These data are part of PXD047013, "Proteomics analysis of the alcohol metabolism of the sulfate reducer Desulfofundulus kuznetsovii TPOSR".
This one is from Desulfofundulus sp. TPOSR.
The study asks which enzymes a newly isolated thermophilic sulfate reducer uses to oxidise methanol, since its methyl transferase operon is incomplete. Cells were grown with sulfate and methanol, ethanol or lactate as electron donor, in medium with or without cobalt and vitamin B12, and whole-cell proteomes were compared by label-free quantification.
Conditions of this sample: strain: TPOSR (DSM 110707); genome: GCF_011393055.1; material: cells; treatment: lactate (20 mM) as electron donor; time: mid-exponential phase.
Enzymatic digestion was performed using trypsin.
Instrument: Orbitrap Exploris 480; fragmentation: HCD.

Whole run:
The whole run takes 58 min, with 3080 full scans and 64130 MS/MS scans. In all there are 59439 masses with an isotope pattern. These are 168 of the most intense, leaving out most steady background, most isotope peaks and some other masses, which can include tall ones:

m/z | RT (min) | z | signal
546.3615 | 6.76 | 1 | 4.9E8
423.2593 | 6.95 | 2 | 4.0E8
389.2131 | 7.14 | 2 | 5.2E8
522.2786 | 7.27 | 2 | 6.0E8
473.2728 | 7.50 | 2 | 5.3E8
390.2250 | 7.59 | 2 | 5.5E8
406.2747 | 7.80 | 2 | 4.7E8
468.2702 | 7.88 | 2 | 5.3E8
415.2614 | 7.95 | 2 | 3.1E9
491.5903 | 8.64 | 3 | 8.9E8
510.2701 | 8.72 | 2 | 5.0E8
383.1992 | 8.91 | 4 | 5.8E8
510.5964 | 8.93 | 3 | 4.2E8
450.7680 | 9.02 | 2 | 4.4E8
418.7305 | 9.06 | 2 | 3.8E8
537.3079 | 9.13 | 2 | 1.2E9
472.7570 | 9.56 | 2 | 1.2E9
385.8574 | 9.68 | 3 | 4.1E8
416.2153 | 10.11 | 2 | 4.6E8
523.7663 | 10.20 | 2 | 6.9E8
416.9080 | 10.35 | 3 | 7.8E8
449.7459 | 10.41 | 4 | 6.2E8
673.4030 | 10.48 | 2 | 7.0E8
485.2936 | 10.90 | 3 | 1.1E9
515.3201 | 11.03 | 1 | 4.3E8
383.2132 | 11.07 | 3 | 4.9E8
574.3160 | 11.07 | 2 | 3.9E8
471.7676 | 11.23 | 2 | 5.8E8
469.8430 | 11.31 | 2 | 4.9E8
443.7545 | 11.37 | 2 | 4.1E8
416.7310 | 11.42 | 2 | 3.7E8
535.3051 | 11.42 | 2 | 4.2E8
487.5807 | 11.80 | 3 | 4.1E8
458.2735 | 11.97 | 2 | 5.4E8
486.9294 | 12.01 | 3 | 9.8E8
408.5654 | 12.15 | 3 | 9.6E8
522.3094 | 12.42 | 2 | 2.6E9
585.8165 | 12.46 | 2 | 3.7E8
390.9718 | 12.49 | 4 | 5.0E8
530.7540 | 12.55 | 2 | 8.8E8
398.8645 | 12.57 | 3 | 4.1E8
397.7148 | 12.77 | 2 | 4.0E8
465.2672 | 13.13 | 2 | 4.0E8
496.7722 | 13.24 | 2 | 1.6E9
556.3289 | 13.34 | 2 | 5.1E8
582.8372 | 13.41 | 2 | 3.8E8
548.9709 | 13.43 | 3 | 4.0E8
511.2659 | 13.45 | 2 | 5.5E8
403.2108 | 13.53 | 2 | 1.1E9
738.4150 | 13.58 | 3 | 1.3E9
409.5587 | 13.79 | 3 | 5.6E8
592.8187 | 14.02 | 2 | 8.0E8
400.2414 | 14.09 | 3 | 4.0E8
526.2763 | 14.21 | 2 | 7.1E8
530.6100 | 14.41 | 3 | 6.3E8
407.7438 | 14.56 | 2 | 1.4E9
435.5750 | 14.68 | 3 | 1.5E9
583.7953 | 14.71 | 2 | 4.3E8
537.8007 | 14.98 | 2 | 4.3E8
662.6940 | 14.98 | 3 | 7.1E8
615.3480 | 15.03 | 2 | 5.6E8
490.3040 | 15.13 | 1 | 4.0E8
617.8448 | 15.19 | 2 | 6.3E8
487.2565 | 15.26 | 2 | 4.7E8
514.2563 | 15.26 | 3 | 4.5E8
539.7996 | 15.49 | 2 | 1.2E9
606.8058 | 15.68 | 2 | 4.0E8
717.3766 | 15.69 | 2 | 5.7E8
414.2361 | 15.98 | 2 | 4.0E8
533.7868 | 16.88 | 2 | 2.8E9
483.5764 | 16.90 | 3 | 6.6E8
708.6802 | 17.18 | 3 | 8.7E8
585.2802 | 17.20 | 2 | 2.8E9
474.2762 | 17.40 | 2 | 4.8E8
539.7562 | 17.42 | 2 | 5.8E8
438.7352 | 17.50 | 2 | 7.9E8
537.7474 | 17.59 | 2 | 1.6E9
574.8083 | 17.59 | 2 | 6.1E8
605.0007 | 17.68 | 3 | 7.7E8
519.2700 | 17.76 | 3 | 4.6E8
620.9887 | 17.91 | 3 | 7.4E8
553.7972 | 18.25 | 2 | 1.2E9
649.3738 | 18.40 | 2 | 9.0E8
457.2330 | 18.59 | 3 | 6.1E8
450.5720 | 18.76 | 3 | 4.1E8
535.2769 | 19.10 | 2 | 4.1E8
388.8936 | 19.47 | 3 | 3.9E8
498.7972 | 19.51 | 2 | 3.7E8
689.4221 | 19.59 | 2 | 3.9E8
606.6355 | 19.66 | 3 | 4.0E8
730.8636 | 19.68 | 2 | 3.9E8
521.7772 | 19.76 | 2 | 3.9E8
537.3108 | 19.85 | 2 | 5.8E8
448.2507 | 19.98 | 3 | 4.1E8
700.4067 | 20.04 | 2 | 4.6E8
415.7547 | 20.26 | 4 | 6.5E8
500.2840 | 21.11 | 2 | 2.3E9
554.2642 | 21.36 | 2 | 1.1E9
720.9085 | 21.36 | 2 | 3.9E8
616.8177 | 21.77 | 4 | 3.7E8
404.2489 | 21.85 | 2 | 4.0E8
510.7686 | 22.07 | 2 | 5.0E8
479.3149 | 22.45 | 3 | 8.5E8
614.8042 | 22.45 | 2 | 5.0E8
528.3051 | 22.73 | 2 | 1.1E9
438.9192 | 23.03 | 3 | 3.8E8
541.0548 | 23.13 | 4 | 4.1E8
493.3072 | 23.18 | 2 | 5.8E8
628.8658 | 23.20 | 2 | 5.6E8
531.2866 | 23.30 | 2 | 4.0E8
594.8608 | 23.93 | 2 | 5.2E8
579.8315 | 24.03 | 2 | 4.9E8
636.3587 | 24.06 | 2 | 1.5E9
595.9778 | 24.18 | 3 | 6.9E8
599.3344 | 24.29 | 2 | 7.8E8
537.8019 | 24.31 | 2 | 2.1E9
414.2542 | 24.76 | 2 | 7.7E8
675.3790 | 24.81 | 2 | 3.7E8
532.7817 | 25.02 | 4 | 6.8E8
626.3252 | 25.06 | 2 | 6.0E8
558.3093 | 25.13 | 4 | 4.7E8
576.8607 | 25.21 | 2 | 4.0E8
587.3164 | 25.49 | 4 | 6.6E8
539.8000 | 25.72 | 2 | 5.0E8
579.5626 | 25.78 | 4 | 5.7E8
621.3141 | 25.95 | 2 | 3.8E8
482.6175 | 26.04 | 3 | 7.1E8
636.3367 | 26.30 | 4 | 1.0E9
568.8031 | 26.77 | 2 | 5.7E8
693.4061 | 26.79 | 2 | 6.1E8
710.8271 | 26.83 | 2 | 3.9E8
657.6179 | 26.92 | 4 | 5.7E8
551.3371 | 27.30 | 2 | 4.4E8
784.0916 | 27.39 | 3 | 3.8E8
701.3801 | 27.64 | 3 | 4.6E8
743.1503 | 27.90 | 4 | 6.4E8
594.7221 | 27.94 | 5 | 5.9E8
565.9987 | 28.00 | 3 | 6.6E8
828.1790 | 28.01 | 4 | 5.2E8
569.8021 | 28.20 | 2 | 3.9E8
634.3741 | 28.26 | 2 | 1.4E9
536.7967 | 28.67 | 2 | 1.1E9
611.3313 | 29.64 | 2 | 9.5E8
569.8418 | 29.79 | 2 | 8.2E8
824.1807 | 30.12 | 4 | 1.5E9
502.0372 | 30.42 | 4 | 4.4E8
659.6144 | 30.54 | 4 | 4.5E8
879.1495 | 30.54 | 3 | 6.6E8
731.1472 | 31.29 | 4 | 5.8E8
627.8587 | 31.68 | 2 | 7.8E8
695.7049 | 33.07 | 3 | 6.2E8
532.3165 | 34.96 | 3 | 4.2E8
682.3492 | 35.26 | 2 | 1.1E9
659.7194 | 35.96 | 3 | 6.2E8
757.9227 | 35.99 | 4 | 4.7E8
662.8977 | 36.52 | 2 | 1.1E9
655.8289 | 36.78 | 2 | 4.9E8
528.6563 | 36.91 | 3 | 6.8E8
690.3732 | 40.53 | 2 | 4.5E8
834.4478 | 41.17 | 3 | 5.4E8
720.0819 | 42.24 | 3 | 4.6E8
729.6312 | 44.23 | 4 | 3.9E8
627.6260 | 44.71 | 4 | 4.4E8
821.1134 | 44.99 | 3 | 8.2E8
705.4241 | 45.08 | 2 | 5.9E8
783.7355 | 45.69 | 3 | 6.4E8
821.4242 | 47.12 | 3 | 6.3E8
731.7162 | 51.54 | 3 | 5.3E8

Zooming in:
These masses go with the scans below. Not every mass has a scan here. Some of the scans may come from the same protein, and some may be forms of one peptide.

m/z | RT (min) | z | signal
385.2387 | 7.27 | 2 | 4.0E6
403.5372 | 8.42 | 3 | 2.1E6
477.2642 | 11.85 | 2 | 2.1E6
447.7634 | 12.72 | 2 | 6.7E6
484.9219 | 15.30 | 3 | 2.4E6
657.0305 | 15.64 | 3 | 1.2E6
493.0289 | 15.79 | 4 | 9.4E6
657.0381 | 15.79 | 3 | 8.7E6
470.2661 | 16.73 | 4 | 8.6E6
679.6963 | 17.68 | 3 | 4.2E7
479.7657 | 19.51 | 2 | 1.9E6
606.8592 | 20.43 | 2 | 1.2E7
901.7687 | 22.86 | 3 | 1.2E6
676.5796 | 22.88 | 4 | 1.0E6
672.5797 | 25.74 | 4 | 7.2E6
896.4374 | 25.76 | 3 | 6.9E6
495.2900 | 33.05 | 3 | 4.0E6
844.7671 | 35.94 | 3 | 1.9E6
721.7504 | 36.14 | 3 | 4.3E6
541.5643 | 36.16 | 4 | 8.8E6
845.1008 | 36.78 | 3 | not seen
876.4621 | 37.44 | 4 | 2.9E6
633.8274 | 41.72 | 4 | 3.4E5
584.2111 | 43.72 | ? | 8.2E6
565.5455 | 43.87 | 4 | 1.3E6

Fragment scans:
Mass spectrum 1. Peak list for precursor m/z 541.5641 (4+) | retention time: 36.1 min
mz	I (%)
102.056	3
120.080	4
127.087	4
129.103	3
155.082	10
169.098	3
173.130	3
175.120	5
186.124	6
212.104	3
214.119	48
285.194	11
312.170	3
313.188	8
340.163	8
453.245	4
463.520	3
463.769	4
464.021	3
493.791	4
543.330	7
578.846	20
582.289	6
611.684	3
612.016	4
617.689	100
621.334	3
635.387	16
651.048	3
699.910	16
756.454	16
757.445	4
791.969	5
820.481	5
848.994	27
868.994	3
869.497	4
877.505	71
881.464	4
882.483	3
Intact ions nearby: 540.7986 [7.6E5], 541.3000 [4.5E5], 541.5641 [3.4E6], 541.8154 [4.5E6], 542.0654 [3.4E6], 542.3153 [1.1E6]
Peak assignments:
| m/z | ion |
|---|---|
| 175.120 | y(1) +R |
| 493.791 | y(8)^2 |
| 543.330 | y(9)^2 +V |
| 578.846 | y(10)^2 +A |
| 635.387 | y(11)^2 +L |
| 699.910 | y(12)^2 +E |
| 756.454 | y(13)^2 +L |
| 791.969 | y(14)^2 +A |
| 820.481 | y(15)^2 +G |
| 848.994 | y(16)^2 +G |
| 877.505 | y(17)^2 +G |
| 617.689 | y(18)^3 +P |
| 214.119 | b(3) +GGV |
| 313.188 | b(4) +V |
| 868.994 | y(17)-NH3^2 |
| 186.124 | a(3) |
| 285.194 | a(4) |
| 127.087 | int PG-CO |
| 155.082 | int PG |
| 212.104 | int PGG |
| 340.163 | int PGGGA |
| 453.245 | int PGGGAL |
| 102.056 | immonium E |
| 869.497 | y(17)-NH3^2 isotope |
Putative peptide: GGVVPGGGALELAVAREVEKVR
Confidence: almost certain
Source protein: Chaperonin GroEL (HSP60 family) (SAMN02745219_00085, A0A1M6AB89, Desulfofundulus thermosubterraneus)

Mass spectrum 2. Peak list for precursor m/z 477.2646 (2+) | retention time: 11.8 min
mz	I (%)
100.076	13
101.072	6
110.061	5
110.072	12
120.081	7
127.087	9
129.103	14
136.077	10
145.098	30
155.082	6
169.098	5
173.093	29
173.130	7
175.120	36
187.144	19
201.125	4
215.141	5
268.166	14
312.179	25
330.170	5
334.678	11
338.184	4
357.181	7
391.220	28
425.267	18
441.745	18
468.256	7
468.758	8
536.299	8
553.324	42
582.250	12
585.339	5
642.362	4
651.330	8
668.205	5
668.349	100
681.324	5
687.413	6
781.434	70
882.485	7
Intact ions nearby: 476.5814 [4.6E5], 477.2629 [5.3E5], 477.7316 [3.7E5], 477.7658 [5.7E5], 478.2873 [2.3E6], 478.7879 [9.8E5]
Peak assignments:
| m/z | ion |
|---|---|
| 175.120 | y(1) +R |
| 312.179 | y(2) +H |
| 425.267 | y(3) +I |
| 553.324 | y(4) +Q |
| 668.349 | y(5) +D |
| 334.678 | y(5)^2 |
| 781.434 | y(6) +L |
| 391.220 | y(6)^2 |
| 882.485 | y(7) +T |
| 441.745 | y(7)^2 |
| 173.093 | b(2) +AT |
| 536.299 | y(4)-NH3 |
| 651.330 | y(5)-NH3 |
| 155.082 | b(2)-H2O |
| 268.166 | b(3)-H2O |
| 145.098 | a(2) |
| 468.256 | parent-H2O^2 |
| 187.144 | int TL-CO |
| 215.141 | int TL |
| 330.170 | int TLD |
| 357.181 | int LDQ |
| 101.072 | immonium Q |
| 110.072 | immonium H |
| 468.758 | parent-H2O^2 isotope |
Putative peptide: ATLDQIHR
Confidence: almost certain
Source protein: 4-hydroxy-3-methylbut-2-en-1-yl diphosphate synthase (flavodoxin) (ispG, A0A1M6B485, Desulfofundulus thermosubterraneus)

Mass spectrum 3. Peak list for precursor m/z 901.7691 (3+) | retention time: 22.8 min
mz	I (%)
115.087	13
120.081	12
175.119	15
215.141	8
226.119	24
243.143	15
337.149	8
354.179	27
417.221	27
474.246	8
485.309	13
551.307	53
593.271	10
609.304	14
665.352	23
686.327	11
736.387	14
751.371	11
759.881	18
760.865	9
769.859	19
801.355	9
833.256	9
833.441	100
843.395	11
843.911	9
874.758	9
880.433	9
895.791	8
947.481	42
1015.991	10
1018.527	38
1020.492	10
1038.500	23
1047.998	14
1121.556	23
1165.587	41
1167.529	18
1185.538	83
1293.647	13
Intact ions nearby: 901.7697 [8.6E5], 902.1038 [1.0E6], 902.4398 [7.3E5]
Peak assignments:
| m/z | ion |
|---|---|
| 175.119 | y(1) +R |
| 551.307 | y(5) |
| 665.352 | y(6) +N |
| 736.387 | y(7) +A |
| 833.441 | y(8) +P |
| 417.221 | y(8)^2 |
| 947.481 | y(9) +N |
| 474.246 | y(9)^2 |
| 1018.527 | y(10) +A |
| 1165.587 | y(11) +F |
| 1293.647 | y(12) +Q |
| 759.881 | y(14)^2 +PQ |
| 1047.998 | y(19)^2 |
| 609.304 | b(6) |
| 1038.500 | b(10) |
| 1185.538 | b(11) +M(ox) |
| 593.271 | b(11)^2 |
| 769.859 | b(14)^2 +PQQ |
| 843.395 | b(15)^2 +F |
| 751.371 | y(14)-NH3^2 |
| 1020.492 | b(10)-H2O |
| 1167.529 | b(11)-H2O |
| 760.865 | b(14)-H2O^2 |
| 215.141 | a(2) |
| 880.433 | parent-CH4SO^3 |
| 226.119 | int PQ |
| 354.179 | int PQQ |
| 686.327 | int PQQFAN |
| 120.081 | immonium F |
Putative peptide: ELAASHPNAFM(ox)PQQFANPANPAAHR
Confidence: almost certain
Source protein: Cysteine synthase (SAMN02745219_02664, A0A1M6JN86, Desulfofundulus thermosubterraneus)

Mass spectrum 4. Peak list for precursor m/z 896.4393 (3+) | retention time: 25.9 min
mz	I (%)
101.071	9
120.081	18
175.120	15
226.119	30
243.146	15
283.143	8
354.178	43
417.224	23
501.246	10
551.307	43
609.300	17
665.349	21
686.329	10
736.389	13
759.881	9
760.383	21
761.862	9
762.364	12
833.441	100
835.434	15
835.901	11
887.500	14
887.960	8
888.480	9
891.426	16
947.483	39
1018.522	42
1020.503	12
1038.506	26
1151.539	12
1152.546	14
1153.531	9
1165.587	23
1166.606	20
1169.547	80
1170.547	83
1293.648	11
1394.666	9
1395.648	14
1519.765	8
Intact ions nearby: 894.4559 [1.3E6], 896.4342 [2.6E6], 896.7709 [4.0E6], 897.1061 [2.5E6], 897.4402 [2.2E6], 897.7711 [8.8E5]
Compared with scan 3, the neutral mass is about 15.99 Da lighter. Recurring here: scan 3's y(7), y(8), y(8)^2, y(9), y(10), y(11), y(12) and y(14)^2. Moved by the same mass, divided by the ion's charge: scan 3's b(11) to 1169.547, b(14)^2 to 761.862.
Peak assignments:
| m/z | ion |
|---|---|
| 175.120 | y(1) +R |
| 551.307 | y(5) |
| 665.349 | y(6) +N |
| 736.389 | y(7) +A |
| 833.441 | y(8) +P |
| 417.224 | y(8)^2 |
| 947.483 | y(9) +N |
| 1018.522 | y(10) +A |
| 1165.587 | y(11) +F |
| 1293.648 | y(12) +Q |
| 759.881 | y(14)^2 +PQ |
| 609.300 | b(6) |
| 1038.506 | b(10) |
| 1169.547 | b(11) +M |
| 1394.666 | b(13) +PQ |
| 761.862 | b(14)^2 +Q |
| 501.246 | y(10)-NH3^2 |
| 1020.503 | b(10)-H2O |
| 1151.539 | b(11)-H2O |
| 226.119 | int PQ |
| 283.143 | int PNA |
| 354.178 | int PQQ |
| 686.329 | int PQQFAN |
| 101.071 | immonium Q |
| 120.081 | immonium F |
| 762.364 | b(14)^2 isotope |
| 1152.546 | b(11)-H2O isotope |
| 1170.547 | b(11) isotope |
Putative peptide: ELAASHPNAFMPQQFANPANPAAHR
Confidence: almost certain
Source protein: Cysteine synthase (SAMN02745219_02664, A0A1M6JN86, Desulfofundulus thermosubterraneus)

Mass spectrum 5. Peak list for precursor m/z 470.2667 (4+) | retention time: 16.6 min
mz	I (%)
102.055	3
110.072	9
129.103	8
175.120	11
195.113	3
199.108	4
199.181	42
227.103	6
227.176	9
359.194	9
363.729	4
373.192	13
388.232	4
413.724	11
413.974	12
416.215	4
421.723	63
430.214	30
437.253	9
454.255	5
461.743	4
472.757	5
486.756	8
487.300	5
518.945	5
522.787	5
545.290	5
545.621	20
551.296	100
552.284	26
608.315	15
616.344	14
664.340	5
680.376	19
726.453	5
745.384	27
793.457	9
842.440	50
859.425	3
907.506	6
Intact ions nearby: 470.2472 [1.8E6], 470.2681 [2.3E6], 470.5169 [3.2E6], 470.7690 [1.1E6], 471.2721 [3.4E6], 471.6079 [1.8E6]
Peak assignments: -
Putative peptide: unassigned

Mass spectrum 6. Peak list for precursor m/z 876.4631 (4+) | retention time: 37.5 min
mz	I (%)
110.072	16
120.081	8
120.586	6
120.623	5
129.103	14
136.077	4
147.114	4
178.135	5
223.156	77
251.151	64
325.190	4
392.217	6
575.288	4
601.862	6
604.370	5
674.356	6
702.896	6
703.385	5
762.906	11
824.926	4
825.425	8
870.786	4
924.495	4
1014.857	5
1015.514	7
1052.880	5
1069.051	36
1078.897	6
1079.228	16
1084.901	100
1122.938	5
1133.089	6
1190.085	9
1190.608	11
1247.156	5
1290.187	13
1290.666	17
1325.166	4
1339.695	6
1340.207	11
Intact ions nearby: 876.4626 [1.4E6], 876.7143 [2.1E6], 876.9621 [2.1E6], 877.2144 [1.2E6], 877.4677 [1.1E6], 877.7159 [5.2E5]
Peak assignments:
| m/z | ion |
|---|---|
| 147.114 | y(1) +K |
| 392.217 | y(4) +SGT |
| 604.370 | y(6) +VI |
| 601.862 | y(11)^2 |
| 702.896 | y(13)^2 +SD |
| 824.926 | y(15)^2 +ED |
| 1069.051 | y(19)^2 |
| 1133.089 | y(20)^2 +K |
| 1190.085 | y(21)^2 +N |
| 1290.187 | y(23)^2 +SL |
| 1339.695 | y(24)^2 +V |
| 1014.857 | y(27)^3 +NSY |
| 1084.901 | y(29)^3 +PL |
| 251.151 | b(2) +HI |
| 825.425 | b(7) |
| 924.495 | b(8) +V |
| 129.103 | y(1)-H2O |
| 223.156 | a(2) |
| 325.190 | int PLN |
| 575.288 | int PLNSY |
| 674.356 | int PLNSYV |
| 110.072 | immonium H |
| 136.077 | immonium Y |
| 1340.207 | y(24)^2 isotope |
Putative peptide: HIPLNSYVSLNKPIYDEDSDRTLLDVISGTK
Confidence: highly likely
Source protein: RNA polymerase sporulation sigma factor SigH (sigH, A0A6N7IPI5, Desulfofundulus thermobenzoicus)

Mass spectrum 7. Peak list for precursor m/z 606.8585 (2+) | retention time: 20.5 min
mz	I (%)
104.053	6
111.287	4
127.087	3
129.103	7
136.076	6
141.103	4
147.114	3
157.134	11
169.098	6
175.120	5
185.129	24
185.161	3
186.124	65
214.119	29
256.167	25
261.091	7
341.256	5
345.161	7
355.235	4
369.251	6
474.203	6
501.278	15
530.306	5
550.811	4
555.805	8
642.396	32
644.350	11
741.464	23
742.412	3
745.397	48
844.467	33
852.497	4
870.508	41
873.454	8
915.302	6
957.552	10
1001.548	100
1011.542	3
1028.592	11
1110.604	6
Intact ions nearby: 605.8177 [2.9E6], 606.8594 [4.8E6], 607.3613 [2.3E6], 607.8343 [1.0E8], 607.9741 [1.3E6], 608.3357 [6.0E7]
Peak assignments:
| m/z | ion |
|---|---|
| 175.120 | y(1) +R |
| 530.306 | y(5) |
| 644.350 | y(6) +N |
| 745.397 | y(7) +T |
| 844.467 | y(8) +V |
| 957.552 | y(9) +L |
| 1028.592 | y(10) +A |
| 185.129 | b(2) +LA |
| 256.167 | b(3) +A |
| 369.251 | b(4) +L |
| 157.134 | a(2) |
| 341.256 | a(4) |
| 355.235 | int AALV |
Putative peptide: LAALVTNANAVR
Confidence: almost certain
Source protein: a variant or close relative of Chaperonin GroEL (HSP60 family) (SAMN02745219_00085, A0A1M6AB89, Desulfofundulus thermosubterraneus)
Apparently also in the isolation window: NVMEVPRLEK (2+, m/z 607.83): y(1) 147.114, b(2) 214.119, b(3) 345.161, b(4) 474.203, y(5) 642.396, y(6) 741.464, y(7) 870.508, y(8) 1001.548

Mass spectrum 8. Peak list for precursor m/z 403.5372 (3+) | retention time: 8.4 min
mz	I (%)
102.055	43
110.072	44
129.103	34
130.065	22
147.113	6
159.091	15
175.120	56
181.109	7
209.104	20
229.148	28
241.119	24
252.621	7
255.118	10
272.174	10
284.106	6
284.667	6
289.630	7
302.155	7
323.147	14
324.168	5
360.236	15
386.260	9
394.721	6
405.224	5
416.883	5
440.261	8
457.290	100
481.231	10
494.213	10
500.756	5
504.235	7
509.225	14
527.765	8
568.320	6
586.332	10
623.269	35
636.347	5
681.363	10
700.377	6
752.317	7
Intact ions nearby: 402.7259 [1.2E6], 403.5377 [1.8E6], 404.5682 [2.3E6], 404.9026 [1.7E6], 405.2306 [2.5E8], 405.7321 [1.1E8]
Peak assignments:
| m/z | ion |
|---|---|
| 175.120 | y(1) +R |
| 360.236 | y(3) +GK |
| 457.290 | y(4) +P |
| 229.148 | y(4)^2 |
| 586.332 | y(5) +E |
| 700.377 | y(6) +N |
| 500.756 | y(9)^2 +GGW |
| 209.104 | b(2) +HA |
| 323.147 | b(4) +GG |
| 509.225 | b(5) +W |
| 255.118 | b(5)^2 |
| 623.269 | b(6) +N |
| 752.317 | b(7) +E |
| 440.261 | y(4)-NH3 |
| 568.320 | y(5)-H2O |
| 284.667 | y(5)-H2O^2 |
| 527.765 | y(10)-NH3^2 |
| 181.109 | a(2) |
| 481.231 | a(5) |
| 102.055 | immonium E |
| 110.072 | immonium H |
| 159.091 | immonium W |
Putative peptide: HAGGWNEPGKR
Confidence: almost certain
Source protein: Uncharacterized protein (SAMN02745219_02902, A0A1M6KKW4, Desulfofundulus thermosubterraneus)

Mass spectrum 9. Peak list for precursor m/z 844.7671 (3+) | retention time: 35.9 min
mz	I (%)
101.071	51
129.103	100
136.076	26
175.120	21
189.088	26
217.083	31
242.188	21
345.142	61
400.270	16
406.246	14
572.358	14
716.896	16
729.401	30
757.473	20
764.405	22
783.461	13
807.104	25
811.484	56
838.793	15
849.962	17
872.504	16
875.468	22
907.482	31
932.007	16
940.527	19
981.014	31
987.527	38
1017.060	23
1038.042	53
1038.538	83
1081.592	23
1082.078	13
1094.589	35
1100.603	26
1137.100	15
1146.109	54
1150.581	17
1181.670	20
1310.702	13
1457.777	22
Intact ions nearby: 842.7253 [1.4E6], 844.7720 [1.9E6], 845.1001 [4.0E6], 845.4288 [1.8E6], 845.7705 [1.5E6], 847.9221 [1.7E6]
Peak assignments:
| m/z | ion |
|---|---|
| 175.120 | y(1) +R |
| 400.270 | y(3) +PK |
| 811.484 | y(7) |
| 406.246 | y(7)^2 |
| 940.527 | y(8) +E |
| 1181.670 | y(11) +GAI |
| 1310.702 | y(12) +E |
| 1457.777 | y(13) +F |
| 729.401 | y(13)^2 |
| 849.962 | y(15)^2 +QI |
| 907.482 | y(16)^2 +D |
| 981.014 | y(17)^2 +F |
| 1038.042 | y(18)^2 +N |
| 1094.589 | y(19)^2 +I |
| 217.083 | b(2) +SE |
| 345.142 | b(3) +Q |
| 189.088 | a(2) |
| 101.071 | immonium Q |
| 1038.538 | y(18)^2 isotope |
Putative peptide: SEQINFDQIFEGAIEPGKEPKR
Confidence: almost certain
Source protein: Acetyl-CoA synthase (SAMN02745219_00984, A0A1M6DNG1, Desulfofundulus thermosubterraneus)

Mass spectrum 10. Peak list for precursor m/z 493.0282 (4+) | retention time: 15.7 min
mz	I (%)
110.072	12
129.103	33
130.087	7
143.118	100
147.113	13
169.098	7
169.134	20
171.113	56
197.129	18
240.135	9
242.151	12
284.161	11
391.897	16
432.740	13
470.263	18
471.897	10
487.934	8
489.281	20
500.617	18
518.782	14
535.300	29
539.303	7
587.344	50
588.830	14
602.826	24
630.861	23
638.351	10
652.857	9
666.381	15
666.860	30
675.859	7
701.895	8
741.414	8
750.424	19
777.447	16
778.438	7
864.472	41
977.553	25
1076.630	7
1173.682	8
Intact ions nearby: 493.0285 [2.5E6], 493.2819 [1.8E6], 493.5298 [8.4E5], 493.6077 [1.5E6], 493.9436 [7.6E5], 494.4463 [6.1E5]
Peak assignments:
| m/z | ion |
|---|---|
| 147.113 | y(1) +K |
| 535.300 | y(5) |
| 777.447 | y(8) +GGK |
| 864.472 | y(9) +S |
| 432.740 | y(9)^2 |
| 977.553 | y(10) +L |
| 489.281 | y(10)^2 |
| 1076.630 | y(11) +V |
| 1173.682 | y(12) +P |
| 587.344 | y(12)^2 |
| 391.897 | y(12)^3 |
| 630.861 | y(13)^2 +S |
| 666.381 | y(14)^2 +A |
| 701.895 | y(15)^2 +A |
| 750.424 | y(16)^2 +P |
| 500.617 | y(16)^3 |
| 171.113 | b(2) +AV |
| 242.151 | b(3) +A |
| 470.263 | b(5) +VE |
| 638.351 | b(7) +PA |
| 129.103 | y(1)-H2O |
| 130.087 | y(1)-NH3 |
| 741.414 | y(16)-H2O^2 |
| 143.118 | a(2) |
| 169.098 | int PA |
| 169.134 | int PV-CO |
| 197.129 | int PV |
| 240.135 | int PAA |
| 284.161 | int SPV |
| 110.072 | immonium H |
Putative peptide: AVAVEPAASPVLSGGKPGPHK
Confidence: almost certain
Source protein: Cysteine synthase (SAMN02745219_02664, A0A1M6JN86, Desulfofundulus thermosubterraneus)

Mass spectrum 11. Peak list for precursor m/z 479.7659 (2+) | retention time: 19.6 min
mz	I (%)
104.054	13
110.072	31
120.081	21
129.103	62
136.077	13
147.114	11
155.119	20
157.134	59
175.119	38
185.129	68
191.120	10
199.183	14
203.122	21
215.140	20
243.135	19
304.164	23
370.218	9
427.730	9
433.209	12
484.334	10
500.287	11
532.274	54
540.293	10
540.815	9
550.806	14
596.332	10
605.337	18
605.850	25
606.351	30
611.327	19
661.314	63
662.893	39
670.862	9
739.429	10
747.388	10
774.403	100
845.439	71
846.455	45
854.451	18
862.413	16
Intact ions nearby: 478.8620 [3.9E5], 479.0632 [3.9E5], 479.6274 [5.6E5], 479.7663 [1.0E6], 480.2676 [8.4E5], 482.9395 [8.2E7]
Peak assignments:
| m/z | ion |
|---|---|
| 175.119 | y(1) +R |
| 304.164 | y(2) +E |
| 433.209 | y(3) +E |
| 532.274 | y(4) +V |
| 661.314 | y(5) +E |
| 774.403 | y(6) +L |
| 845.439 | y(7) +A |
| 185.129 | b(2) +IA |
| 157.134 | a(2) |
| 215.140 | int LE-CO |
| 243.135 | int LE |
Putative peptide: IALEVEER
Confidence: almost certain
Source protein: 4-hydroxy-3-methylbut-2-en-1-yl diphosphate synthase (flavodoxin) (ispG, A0A1M6B485, Desulfofundulus thermosubterraneus)

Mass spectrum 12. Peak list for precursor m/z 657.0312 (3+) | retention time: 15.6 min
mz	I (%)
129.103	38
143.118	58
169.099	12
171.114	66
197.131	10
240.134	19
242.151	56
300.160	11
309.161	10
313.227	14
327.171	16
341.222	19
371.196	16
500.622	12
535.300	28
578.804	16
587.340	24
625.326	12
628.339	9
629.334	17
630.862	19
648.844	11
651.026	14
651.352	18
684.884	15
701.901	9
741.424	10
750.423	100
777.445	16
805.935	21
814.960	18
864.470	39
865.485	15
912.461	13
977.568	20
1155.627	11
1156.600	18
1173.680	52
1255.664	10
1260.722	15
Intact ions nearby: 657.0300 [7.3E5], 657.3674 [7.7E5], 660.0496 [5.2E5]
The same neutral mass as scan 10, in a different charge state and at about the same time. Shared peaks include that scan's y(8), y(9), y(10), y(12), y(12)^2, y(13)^2, y(15)^2 and y(16)^2.
Peak assignments:
| m/z | ion |
|---|---|
| 535.300 | y(5) |
| 777.445 | y(8) +GGK |
| 864.470 | y(9) +S |
| 977.568 | y(10) +L |
| 1173.680 | y(12) +PV |
| 587.340 | y(12)^2 |
| 1260.722 | y(13) +S |
| 630.862 | y(13)^2 |
| 701.901 | y(15)^2 +AA |
| 750.423 | y(16)^2 +P |
| 814.960 | y(17)^2 +E |
| 171.114 | b(2) +AV |
| 242.151 | b(3) +A |
| 341.222 | b(4) +V |
| 129.103 | y(1)-H2O |
| 741.424 | y(16)-H2O^2 |
| 805.935 | y(17)-H2O^2 |
| 143.118 | a(2) |
| 313.227 | a(4) |
| 651.026 | parent-H2O^3 |
| 651.352 | parent-NH3^3 |
| 169.099 | int PA |
| 197.131 | int PV |
| 240.134 | int PAA |
| 300.160 | int AVE |
| 327.171 | int PAAS |
Putative peptide: AVAVEPAASPVLSGGKPGPHK
Confidence: highly likely
Source protein: Cysteine synthase (SAMN02745219_02664, A0A1M6JN86, Desulfofundulus thermosubterraneus)

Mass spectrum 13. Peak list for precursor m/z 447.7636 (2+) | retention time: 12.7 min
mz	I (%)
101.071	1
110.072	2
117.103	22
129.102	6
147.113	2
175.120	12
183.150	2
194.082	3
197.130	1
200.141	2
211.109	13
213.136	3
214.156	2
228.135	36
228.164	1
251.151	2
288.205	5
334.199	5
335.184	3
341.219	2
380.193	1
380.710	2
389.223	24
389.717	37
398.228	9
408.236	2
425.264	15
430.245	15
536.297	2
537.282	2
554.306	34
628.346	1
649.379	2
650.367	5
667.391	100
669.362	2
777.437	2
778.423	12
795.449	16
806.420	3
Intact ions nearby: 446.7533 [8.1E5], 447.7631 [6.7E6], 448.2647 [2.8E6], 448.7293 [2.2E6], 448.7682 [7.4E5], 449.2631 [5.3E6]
Peak assignments:
| m/z | ion |
|---|---|
| 175.120 | y(1) +R |
| 288.205 | y(2) +L |
| 425.264 | y(3) +H |
| 554.306 | y(4) +E |
| 667.391 | y(5) +I |
| 334.199 | y(5)^2 |
| 795.449 | y(6) +Q |
| 398.228 | y(6)^2 |
| 228.135 | b(2) +VQ |
| 341.219 | b(3) +I |
| 408.236 | y(3)-NH3 |
| 536.297 | y(4)-H2O |
| 537.282 | y(4)-NH3 |
| 649.379 | y(5)-H2O |
| 650.367 | y(5)-NH3 |
| 777.437 | y(6)-H2O |
| 778.423 | y(6)-NH3 |
| 389.223 | y(6)-H2O^2 |
| 389.717 | y(6)-NH3^2 |
| 211.109 | b(2)-NH3 |
| 200.141 | a(2) |
| 251.151 | int HL |
| 380.193 | int IEH |
| 101.071 | immonium Q |
| 110.072 | immonium H |
Putative peptide: VQIEHLR
Confidence: almost certain
Source protein: Spo0E like sporulation regulatory protein (SAMN02745219_02863, A0A1M6KFE3, Desulfofundulus thermosubterraneus)

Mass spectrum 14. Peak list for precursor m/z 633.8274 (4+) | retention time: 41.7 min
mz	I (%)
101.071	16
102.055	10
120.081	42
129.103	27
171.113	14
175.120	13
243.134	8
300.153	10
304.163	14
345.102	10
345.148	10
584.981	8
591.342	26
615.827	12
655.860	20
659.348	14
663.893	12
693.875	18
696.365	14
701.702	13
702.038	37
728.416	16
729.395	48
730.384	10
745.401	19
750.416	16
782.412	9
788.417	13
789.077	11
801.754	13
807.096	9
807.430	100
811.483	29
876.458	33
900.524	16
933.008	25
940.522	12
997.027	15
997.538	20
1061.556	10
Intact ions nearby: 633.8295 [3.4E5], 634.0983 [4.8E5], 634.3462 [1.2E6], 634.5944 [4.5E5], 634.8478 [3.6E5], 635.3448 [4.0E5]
The same neutral mass as scan 9, at another charge, but 6 min later. Recurring here: scan 9's y(1), y(7), y(8) and y(13)^2.
Peak assignments:
| m/z | ion |
|---|---|
| 175.120 | y(1) +R |
| 811.483 | y(7) |
| 940.522 | y(8) +E |
| 591.342 | y(11)^2 +GAI |
| 655.860 | y(12)^2 +E |
| 729.395 | y(13)^2 +F |
| 101.071 | immonium Q |
| 102.055 | immonium E |
| 120.081 | immonium F |
Putative peptide: SEQINFDQIFEGAIEPGKEPKR
Confidence: highly likely
Source protein: Acetyl-CoA synthase (SAMN02745219_00984, A0A1M6DNG1, Desulfofundulus thermosubterraneus)

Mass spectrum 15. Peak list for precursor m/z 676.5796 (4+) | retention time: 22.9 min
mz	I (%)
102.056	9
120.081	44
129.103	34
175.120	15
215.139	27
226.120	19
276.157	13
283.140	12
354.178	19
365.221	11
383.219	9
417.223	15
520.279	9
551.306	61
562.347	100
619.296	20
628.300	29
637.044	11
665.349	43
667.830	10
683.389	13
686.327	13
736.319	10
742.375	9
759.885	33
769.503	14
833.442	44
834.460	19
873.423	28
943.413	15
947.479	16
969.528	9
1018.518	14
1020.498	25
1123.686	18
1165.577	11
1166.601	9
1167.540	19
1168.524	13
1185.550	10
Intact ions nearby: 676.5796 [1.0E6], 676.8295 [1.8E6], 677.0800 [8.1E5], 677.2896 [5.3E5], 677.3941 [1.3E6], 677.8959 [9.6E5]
Same neutral mass as scan 3, in a different charge state and at about the same time. Recurring here: that scan's y(5), y(6), y(8), y(8)^2, y(9), y(10), y(11) and y(14)^2.
Peak assignments:
| m/z | ion |
|---|---|
| 175.120 | y(1) +R |
| 383.219 | y(3) +AH |
| 551.306 | y(5) +PA |
| 276.157 | y(5)^2 |
| 665.349 | y(6) +N |
| 833.442 | y(8) +PA |
| 417.223 | y(8)^2 |
| 947.479 | y(9) +N |
| 1018.518 | y(10) +A |
| 1165.577 | y(11) +F |
| 759.885 | y(14)^2 +PQQ |
| 1185.550 | b(11) |
| 873.423 | b(9)-H2O |
| 1020.498 | b(10)-H2O |
| 1167.540 | b(11)-H2O |
| 1168.524 | b(11)-NH3 |
| 102.056 | a(1) |
| 215.139 | a(2) |
| 226.120 | int PQ |
| 283.140 | int PNA |
| 354.178 | int PQQ |
| 686.327 | int PQQFAN |
| 120.081 | immonium F |
Putative peptide: ELAASHPNAFM(ox)PQQFANPANPAAHR
Confidence: highly likely
Source protein: Cysteine synthase (SAMN02745219_02664, A0A1M6JN86, Desulfofundulus thermosubterraneus)

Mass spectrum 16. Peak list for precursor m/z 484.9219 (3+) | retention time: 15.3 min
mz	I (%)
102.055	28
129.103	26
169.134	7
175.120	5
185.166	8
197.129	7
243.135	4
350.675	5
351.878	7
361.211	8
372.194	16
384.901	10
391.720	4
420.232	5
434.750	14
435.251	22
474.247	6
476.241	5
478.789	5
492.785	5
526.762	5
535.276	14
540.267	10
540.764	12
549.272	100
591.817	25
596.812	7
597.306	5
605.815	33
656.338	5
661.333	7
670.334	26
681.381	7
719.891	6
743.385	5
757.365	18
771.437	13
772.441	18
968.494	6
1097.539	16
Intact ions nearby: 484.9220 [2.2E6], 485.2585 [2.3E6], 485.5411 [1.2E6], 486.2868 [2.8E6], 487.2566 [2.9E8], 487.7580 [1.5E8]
Peak assignments: -
Putative peptide: no peptide assigned

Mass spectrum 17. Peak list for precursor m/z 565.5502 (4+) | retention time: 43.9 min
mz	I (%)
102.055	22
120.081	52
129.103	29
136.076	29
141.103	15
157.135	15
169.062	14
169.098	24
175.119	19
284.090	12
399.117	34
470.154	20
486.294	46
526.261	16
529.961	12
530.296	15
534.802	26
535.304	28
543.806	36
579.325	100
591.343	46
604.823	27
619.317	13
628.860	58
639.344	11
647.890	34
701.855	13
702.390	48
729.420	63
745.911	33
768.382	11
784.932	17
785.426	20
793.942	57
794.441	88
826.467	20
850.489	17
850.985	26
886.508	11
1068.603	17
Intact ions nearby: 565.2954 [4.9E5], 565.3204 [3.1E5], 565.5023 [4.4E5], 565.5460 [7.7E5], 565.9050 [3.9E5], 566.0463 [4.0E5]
Peak assignments:
| m/z | ion |
|---|---|
| 175.119 | y(1) +R |
| 535.304 | y(4) +NFV |
| 826.467 | y(6) +YK |
| 1068.603 | y(8) +NK |
| 534.802 | y(8)^2 |
| 591.343 | y(9)^2 +I |
| 647.890 | y(10)^2 +L |
| 729.420 | y(11)^2 +Y |
| 793.942 | y(12)^2 +E |
| 850.489 | y(13)^2 +L |
| 784.932 | y(12)-H2O^2 |
| 785.426 | y(12)-NH3^2 |
| 169.062 | b(2)-H2O |
| 284.090 | b(3)-H2O |
| 399.117 | b(4)-NH3 |
| 470.154 | b(5)-NH3 |
| 102.055 | a(1) |
| 120.081 | immonium F |
| 136.076 | immonium Y |
| 794.441 | y(12)^2 isotope |
| 850.985 | y(13)^2 isotope |
Putative peptide: EGDNAALEYLINKYKNFVR at M+2
Confidence: more likely than not
Could also be: EGDDAALEYLINKYKNFVR at M+1 [less likely]; EGDN(deam)AALEYLINKYKNFVR at M+1 [less likely]
Source protein: RNA polymerase sporulation sigma factor SigH (sigH, A0A6N7IPI5, Desulfofundulus thermobenzoicus)

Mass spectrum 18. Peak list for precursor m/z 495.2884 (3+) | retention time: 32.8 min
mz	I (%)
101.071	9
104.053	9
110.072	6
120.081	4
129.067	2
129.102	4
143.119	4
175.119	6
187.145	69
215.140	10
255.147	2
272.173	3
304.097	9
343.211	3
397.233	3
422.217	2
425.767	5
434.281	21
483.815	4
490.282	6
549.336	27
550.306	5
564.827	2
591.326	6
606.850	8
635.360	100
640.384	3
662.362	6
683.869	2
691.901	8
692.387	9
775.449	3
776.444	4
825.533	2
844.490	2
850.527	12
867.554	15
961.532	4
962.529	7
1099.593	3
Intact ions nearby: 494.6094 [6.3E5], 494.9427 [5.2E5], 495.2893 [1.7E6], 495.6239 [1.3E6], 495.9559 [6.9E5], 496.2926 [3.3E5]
Peak assignments:
| m/z | ion |
|---|---|
| 175.119 | y(1) +R |
| 867.554 | y(7) |
| 434.281 | y(7)^2 |
| 483.815 | y(8)^2 +V |
| 549.336 | y(9)^2 +M |
| 606.850 | y(10)^2 +D |
| 635.360 | y(11)^2 +G |
| 691.901 | y(12)^2 +L |
| 215.140 | b(2) +TL |
| 640.384 | y(5)-NH3 |
| 850.527 | y(7)-NH3 |
| 425.767 | y(7)-NH3^2 |
| 187.145 | a(2) |
| 304.097 | int GDM |
| 104.053 | immonium M |
Putative peptide: TLGDMVPILNRVR
Confidence: almost certain
Source protein: Acetyl-CoA synthase (SAMN02745219_00984, A0A1M6DNG1, Desulfofundulus thermosubterraneus)

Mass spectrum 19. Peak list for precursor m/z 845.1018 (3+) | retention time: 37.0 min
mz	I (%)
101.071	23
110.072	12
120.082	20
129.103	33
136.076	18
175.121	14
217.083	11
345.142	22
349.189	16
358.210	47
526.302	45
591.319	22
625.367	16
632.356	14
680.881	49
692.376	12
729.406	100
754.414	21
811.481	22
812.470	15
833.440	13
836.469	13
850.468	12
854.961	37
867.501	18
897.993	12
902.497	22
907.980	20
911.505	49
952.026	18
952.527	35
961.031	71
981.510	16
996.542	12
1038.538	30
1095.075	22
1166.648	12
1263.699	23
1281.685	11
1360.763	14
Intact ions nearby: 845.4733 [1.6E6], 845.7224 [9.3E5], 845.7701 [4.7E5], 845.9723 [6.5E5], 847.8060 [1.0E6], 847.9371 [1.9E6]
Compared with scan 14, the neutral mass is about 1.00 Da heavier. The peaks in common include scan 14's y(1), y(7) and y(13)^2.
Peak assignments:
| m/z | ion |
|---|---|
| 175.121 | y(1) +R |
| 811.481 | y(7) |
| 729.406 | y(13)^2 |
| 850.468 | y(15)^2 +Q(deam)I |
| 907.980 | y(16)^2 +D |
| 981.510 | y(17)^2 +F |
| 1038.538 | y(18)^2 +N |
| 1095.075 | y(19)^2 +I |
| 217.083 | b(2) +SE |
| 345.142 | b(3) +Q |
| 101.071 | immonium Q |
| 120.082 | immonium F |
Putative peptide: SEQINFDQ(deam)IFEGAIEPGKEPKR
Confidence: highly likely
Source protein: Acetyl-CoA synthase (SAMN02745219_00984, A0A1M6DNG1, Desulfofundulus thermosubterraneus)

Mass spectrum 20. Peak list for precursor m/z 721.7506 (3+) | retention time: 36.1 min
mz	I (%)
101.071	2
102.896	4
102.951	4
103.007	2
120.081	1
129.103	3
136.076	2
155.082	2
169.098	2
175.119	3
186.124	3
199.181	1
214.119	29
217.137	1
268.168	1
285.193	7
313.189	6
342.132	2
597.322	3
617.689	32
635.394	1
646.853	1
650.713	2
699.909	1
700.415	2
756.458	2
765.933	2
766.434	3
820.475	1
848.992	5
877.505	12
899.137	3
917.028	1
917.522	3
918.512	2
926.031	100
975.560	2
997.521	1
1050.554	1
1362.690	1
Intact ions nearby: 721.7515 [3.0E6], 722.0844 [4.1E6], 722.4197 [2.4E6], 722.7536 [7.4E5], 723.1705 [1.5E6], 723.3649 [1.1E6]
The same neutral mass as scan 1, in a different charge state and at about the same time. Shared peaks include scan 1's b(4), y(1), y(11)^2, y(12)^2, y(13)^2, y(15)^2, y(16)^2 and y(17)^2.
Peak assignments:
| m/z | ion |
|---|---|
| 175.119 | y(1) +R |
| 635.394 | y(11)^2 |
| 699.909 | y(12)^2 +E |
| 756.458 | y(13)^2 +L |
| 820.475 | y(15)^2 +GA |
| 848.992 | y(16)^2 +G |
| 877.505 | y(17)^2 +G |
| 926.031 | y(18)^2 +P |
| 975.560 | y(19)^2 +V |
| 650.713 | y(19)^3 |
| 214.119 | b(3) +GGV |
| 313.189 | b(4) +V |
| 917.028 | y(18)-H2O^2 |
| 917.522 | y(18)-NH3^2 |
| 186.124 | a(3) |
| 285.193 | a(4) |
| 155.082 | int PG |
| 700.415 | y(12)^2 isotope |
Putative peptide: GGVVPGGGALELAVAREVEKVR
Confidence: highly likely
Source protein: Chaperonin GroEL (HSP60 family) (SAMN02745219_00085, A0A1M6AB89, Desulfofundulus thermosubterraneus)

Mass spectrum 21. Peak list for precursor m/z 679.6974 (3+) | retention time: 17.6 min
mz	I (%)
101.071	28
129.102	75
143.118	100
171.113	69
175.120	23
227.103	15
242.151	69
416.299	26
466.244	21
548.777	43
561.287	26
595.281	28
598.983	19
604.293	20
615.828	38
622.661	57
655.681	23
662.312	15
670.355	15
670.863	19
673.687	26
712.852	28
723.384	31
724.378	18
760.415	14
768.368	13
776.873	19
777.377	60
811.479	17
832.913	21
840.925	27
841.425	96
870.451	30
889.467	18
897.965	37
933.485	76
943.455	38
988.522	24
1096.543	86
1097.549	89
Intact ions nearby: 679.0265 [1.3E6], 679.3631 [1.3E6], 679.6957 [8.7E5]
Peak assignments: -
Putative peptide: unassigned
Some peaks fit a peptide that may have been co-isolated: AVALKEAQQPEFKEYQR (3+, m/z 679.03): b(2) 171.113, y(1) 175.120, b(3) 242.151, y(3) 466.244, y(4) 595.281, y(6) 870.451, y(8) 1096.543

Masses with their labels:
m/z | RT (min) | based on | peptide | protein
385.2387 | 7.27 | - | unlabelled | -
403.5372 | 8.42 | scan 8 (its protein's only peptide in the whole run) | HAGGWNEPGKR | Uncharacterized protein (A0A1M6KKW4) (rests on one peptide)
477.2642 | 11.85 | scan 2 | ATLDQIHR | ispG
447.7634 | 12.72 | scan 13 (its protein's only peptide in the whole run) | VQIEHLR | Spo0E like sporulation regulatory protein (A0A1M6KFE3) (rests on one peptide)
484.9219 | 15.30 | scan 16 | unlabelled | -
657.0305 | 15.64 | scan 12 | AVAVEPAASPVLSGGKPGPHK | Cysteine synthase (A0A1M6JN86)
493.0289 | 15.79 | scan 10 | AVAVEPAASPVLSGGKPGPHK | Cysteine synthase (A0A1M6JN86)
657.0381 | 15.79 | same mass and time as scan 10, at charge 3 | AVAVEPAASPVLSGGKPGPHK | Cysteine synthase (A0A1M6JN86)
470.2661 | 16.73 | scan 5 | unlabelled | -
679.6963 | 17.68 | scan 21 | unlabelled | -
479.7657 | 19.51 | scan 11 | IALEVEER | ispG
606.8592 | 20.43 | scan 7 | LAALVTNANAVR | a variant or close relative of Chaperonin GroEL (HSP60 family) (A0A1M6AB89)
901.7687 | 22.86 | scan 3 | ELAASHPNAFM(ox)PQQFANPANPAAHR | Cysteine synthase (A0A1M6JN86)
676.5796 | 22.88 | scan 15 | ELAASHPNAFM(ox)PQQFANPANPAAHR | Cysteine synthase (A0A1M6JN86)
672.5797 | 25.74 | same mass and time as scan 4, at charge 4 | ELAASHPNAFMPQQFANPANPAAHR | Cysteine synthase (A0A1M6JN86)
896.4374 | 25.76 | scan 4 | ELAASHPNAFMPQQFANPANPAAHR | Cysteine synthase (A0A1M6JN86)
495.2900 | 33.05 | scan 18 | TLGDMVPILNRVR | Acetyl-CoA synthase (A0A1M6DNG1)
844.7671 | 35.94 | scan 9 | SEQINFDQIFEGAIEPGKEPKR | Acetyl-CoA synthase (A0A1M6DNG1)
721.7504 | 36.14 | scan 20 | GGVVPGGGALELAVAREVEKVR | Chaperonin GroEL (HSP60 family) (A0A1M6AB89)
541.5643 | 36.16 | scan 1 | GGVVPGGGALELAVAREVEKVR | Chaperonin GroEL (HSP60 family) (A0A1M6AB89)
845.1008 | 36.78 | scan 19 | SEQINFDQ(deam)IFEGAIEPGKEPKR | Acetyl-CoA synthase (A0A1M6DNG1)
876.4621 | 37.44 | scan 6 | HIPLNSYVSLNKPIYDEDSDRTLLDVISGTK | sigH
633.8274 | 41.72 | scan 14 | SEQINFDQIFEGAIEPGKEPKR | Acetyl-CoA synthase (A0A1M6DNG1)
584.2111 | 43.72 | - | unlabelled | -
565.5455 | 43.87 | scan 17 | EGDNAALEYLINKYKNFVR at M+2 (uncertain) | sigH

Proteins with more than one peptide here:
- Scans 1, 7 and 20: 2 peptides of Chaperonin GroEL (HSP60 family) (SAMN02745219_00085, A0A1M6AB89, Desulfofundulus thermosubterraneus) or of its close relatives.
- Scans 2 and 11: 2 peptides of 4-hydroxy-3-methylbut-2-en-1-yl diphosphate synthase (flavodoxin) (ispG, A0A1M6B485, Desulfofundulus thermosubterraneus). These scans cover residues 37-44 and 277-284 of its 353 residues.
- Scans 3, 4, 10, 12 and 15: 2 peptides of Cysteine synthase (SAMN02745219_02664, A0A1M6JN86, Desulfofundulus thermosubterraneus). These scans cover residues 131-155 and 199-219 of its 306 residues.
- Scans 6 and 17: 2 peptides of RNA polymerase sporulation sigma factor SigH (sigH, A0A6N7IPI5, Desulfofundulus thermobenzoicus). These scans cover residues 27-45 and 108-138 of its 214 residues.
- Scans 9, 14, 18 and 19: 2 peptides of Acetyl-CoA synthase (SAMN02745219_00984, A0A1M6DNG1, Desulfofundulus thermosubterraneus). These scans cover residues 2-23 and 78-90 of its 145 residues.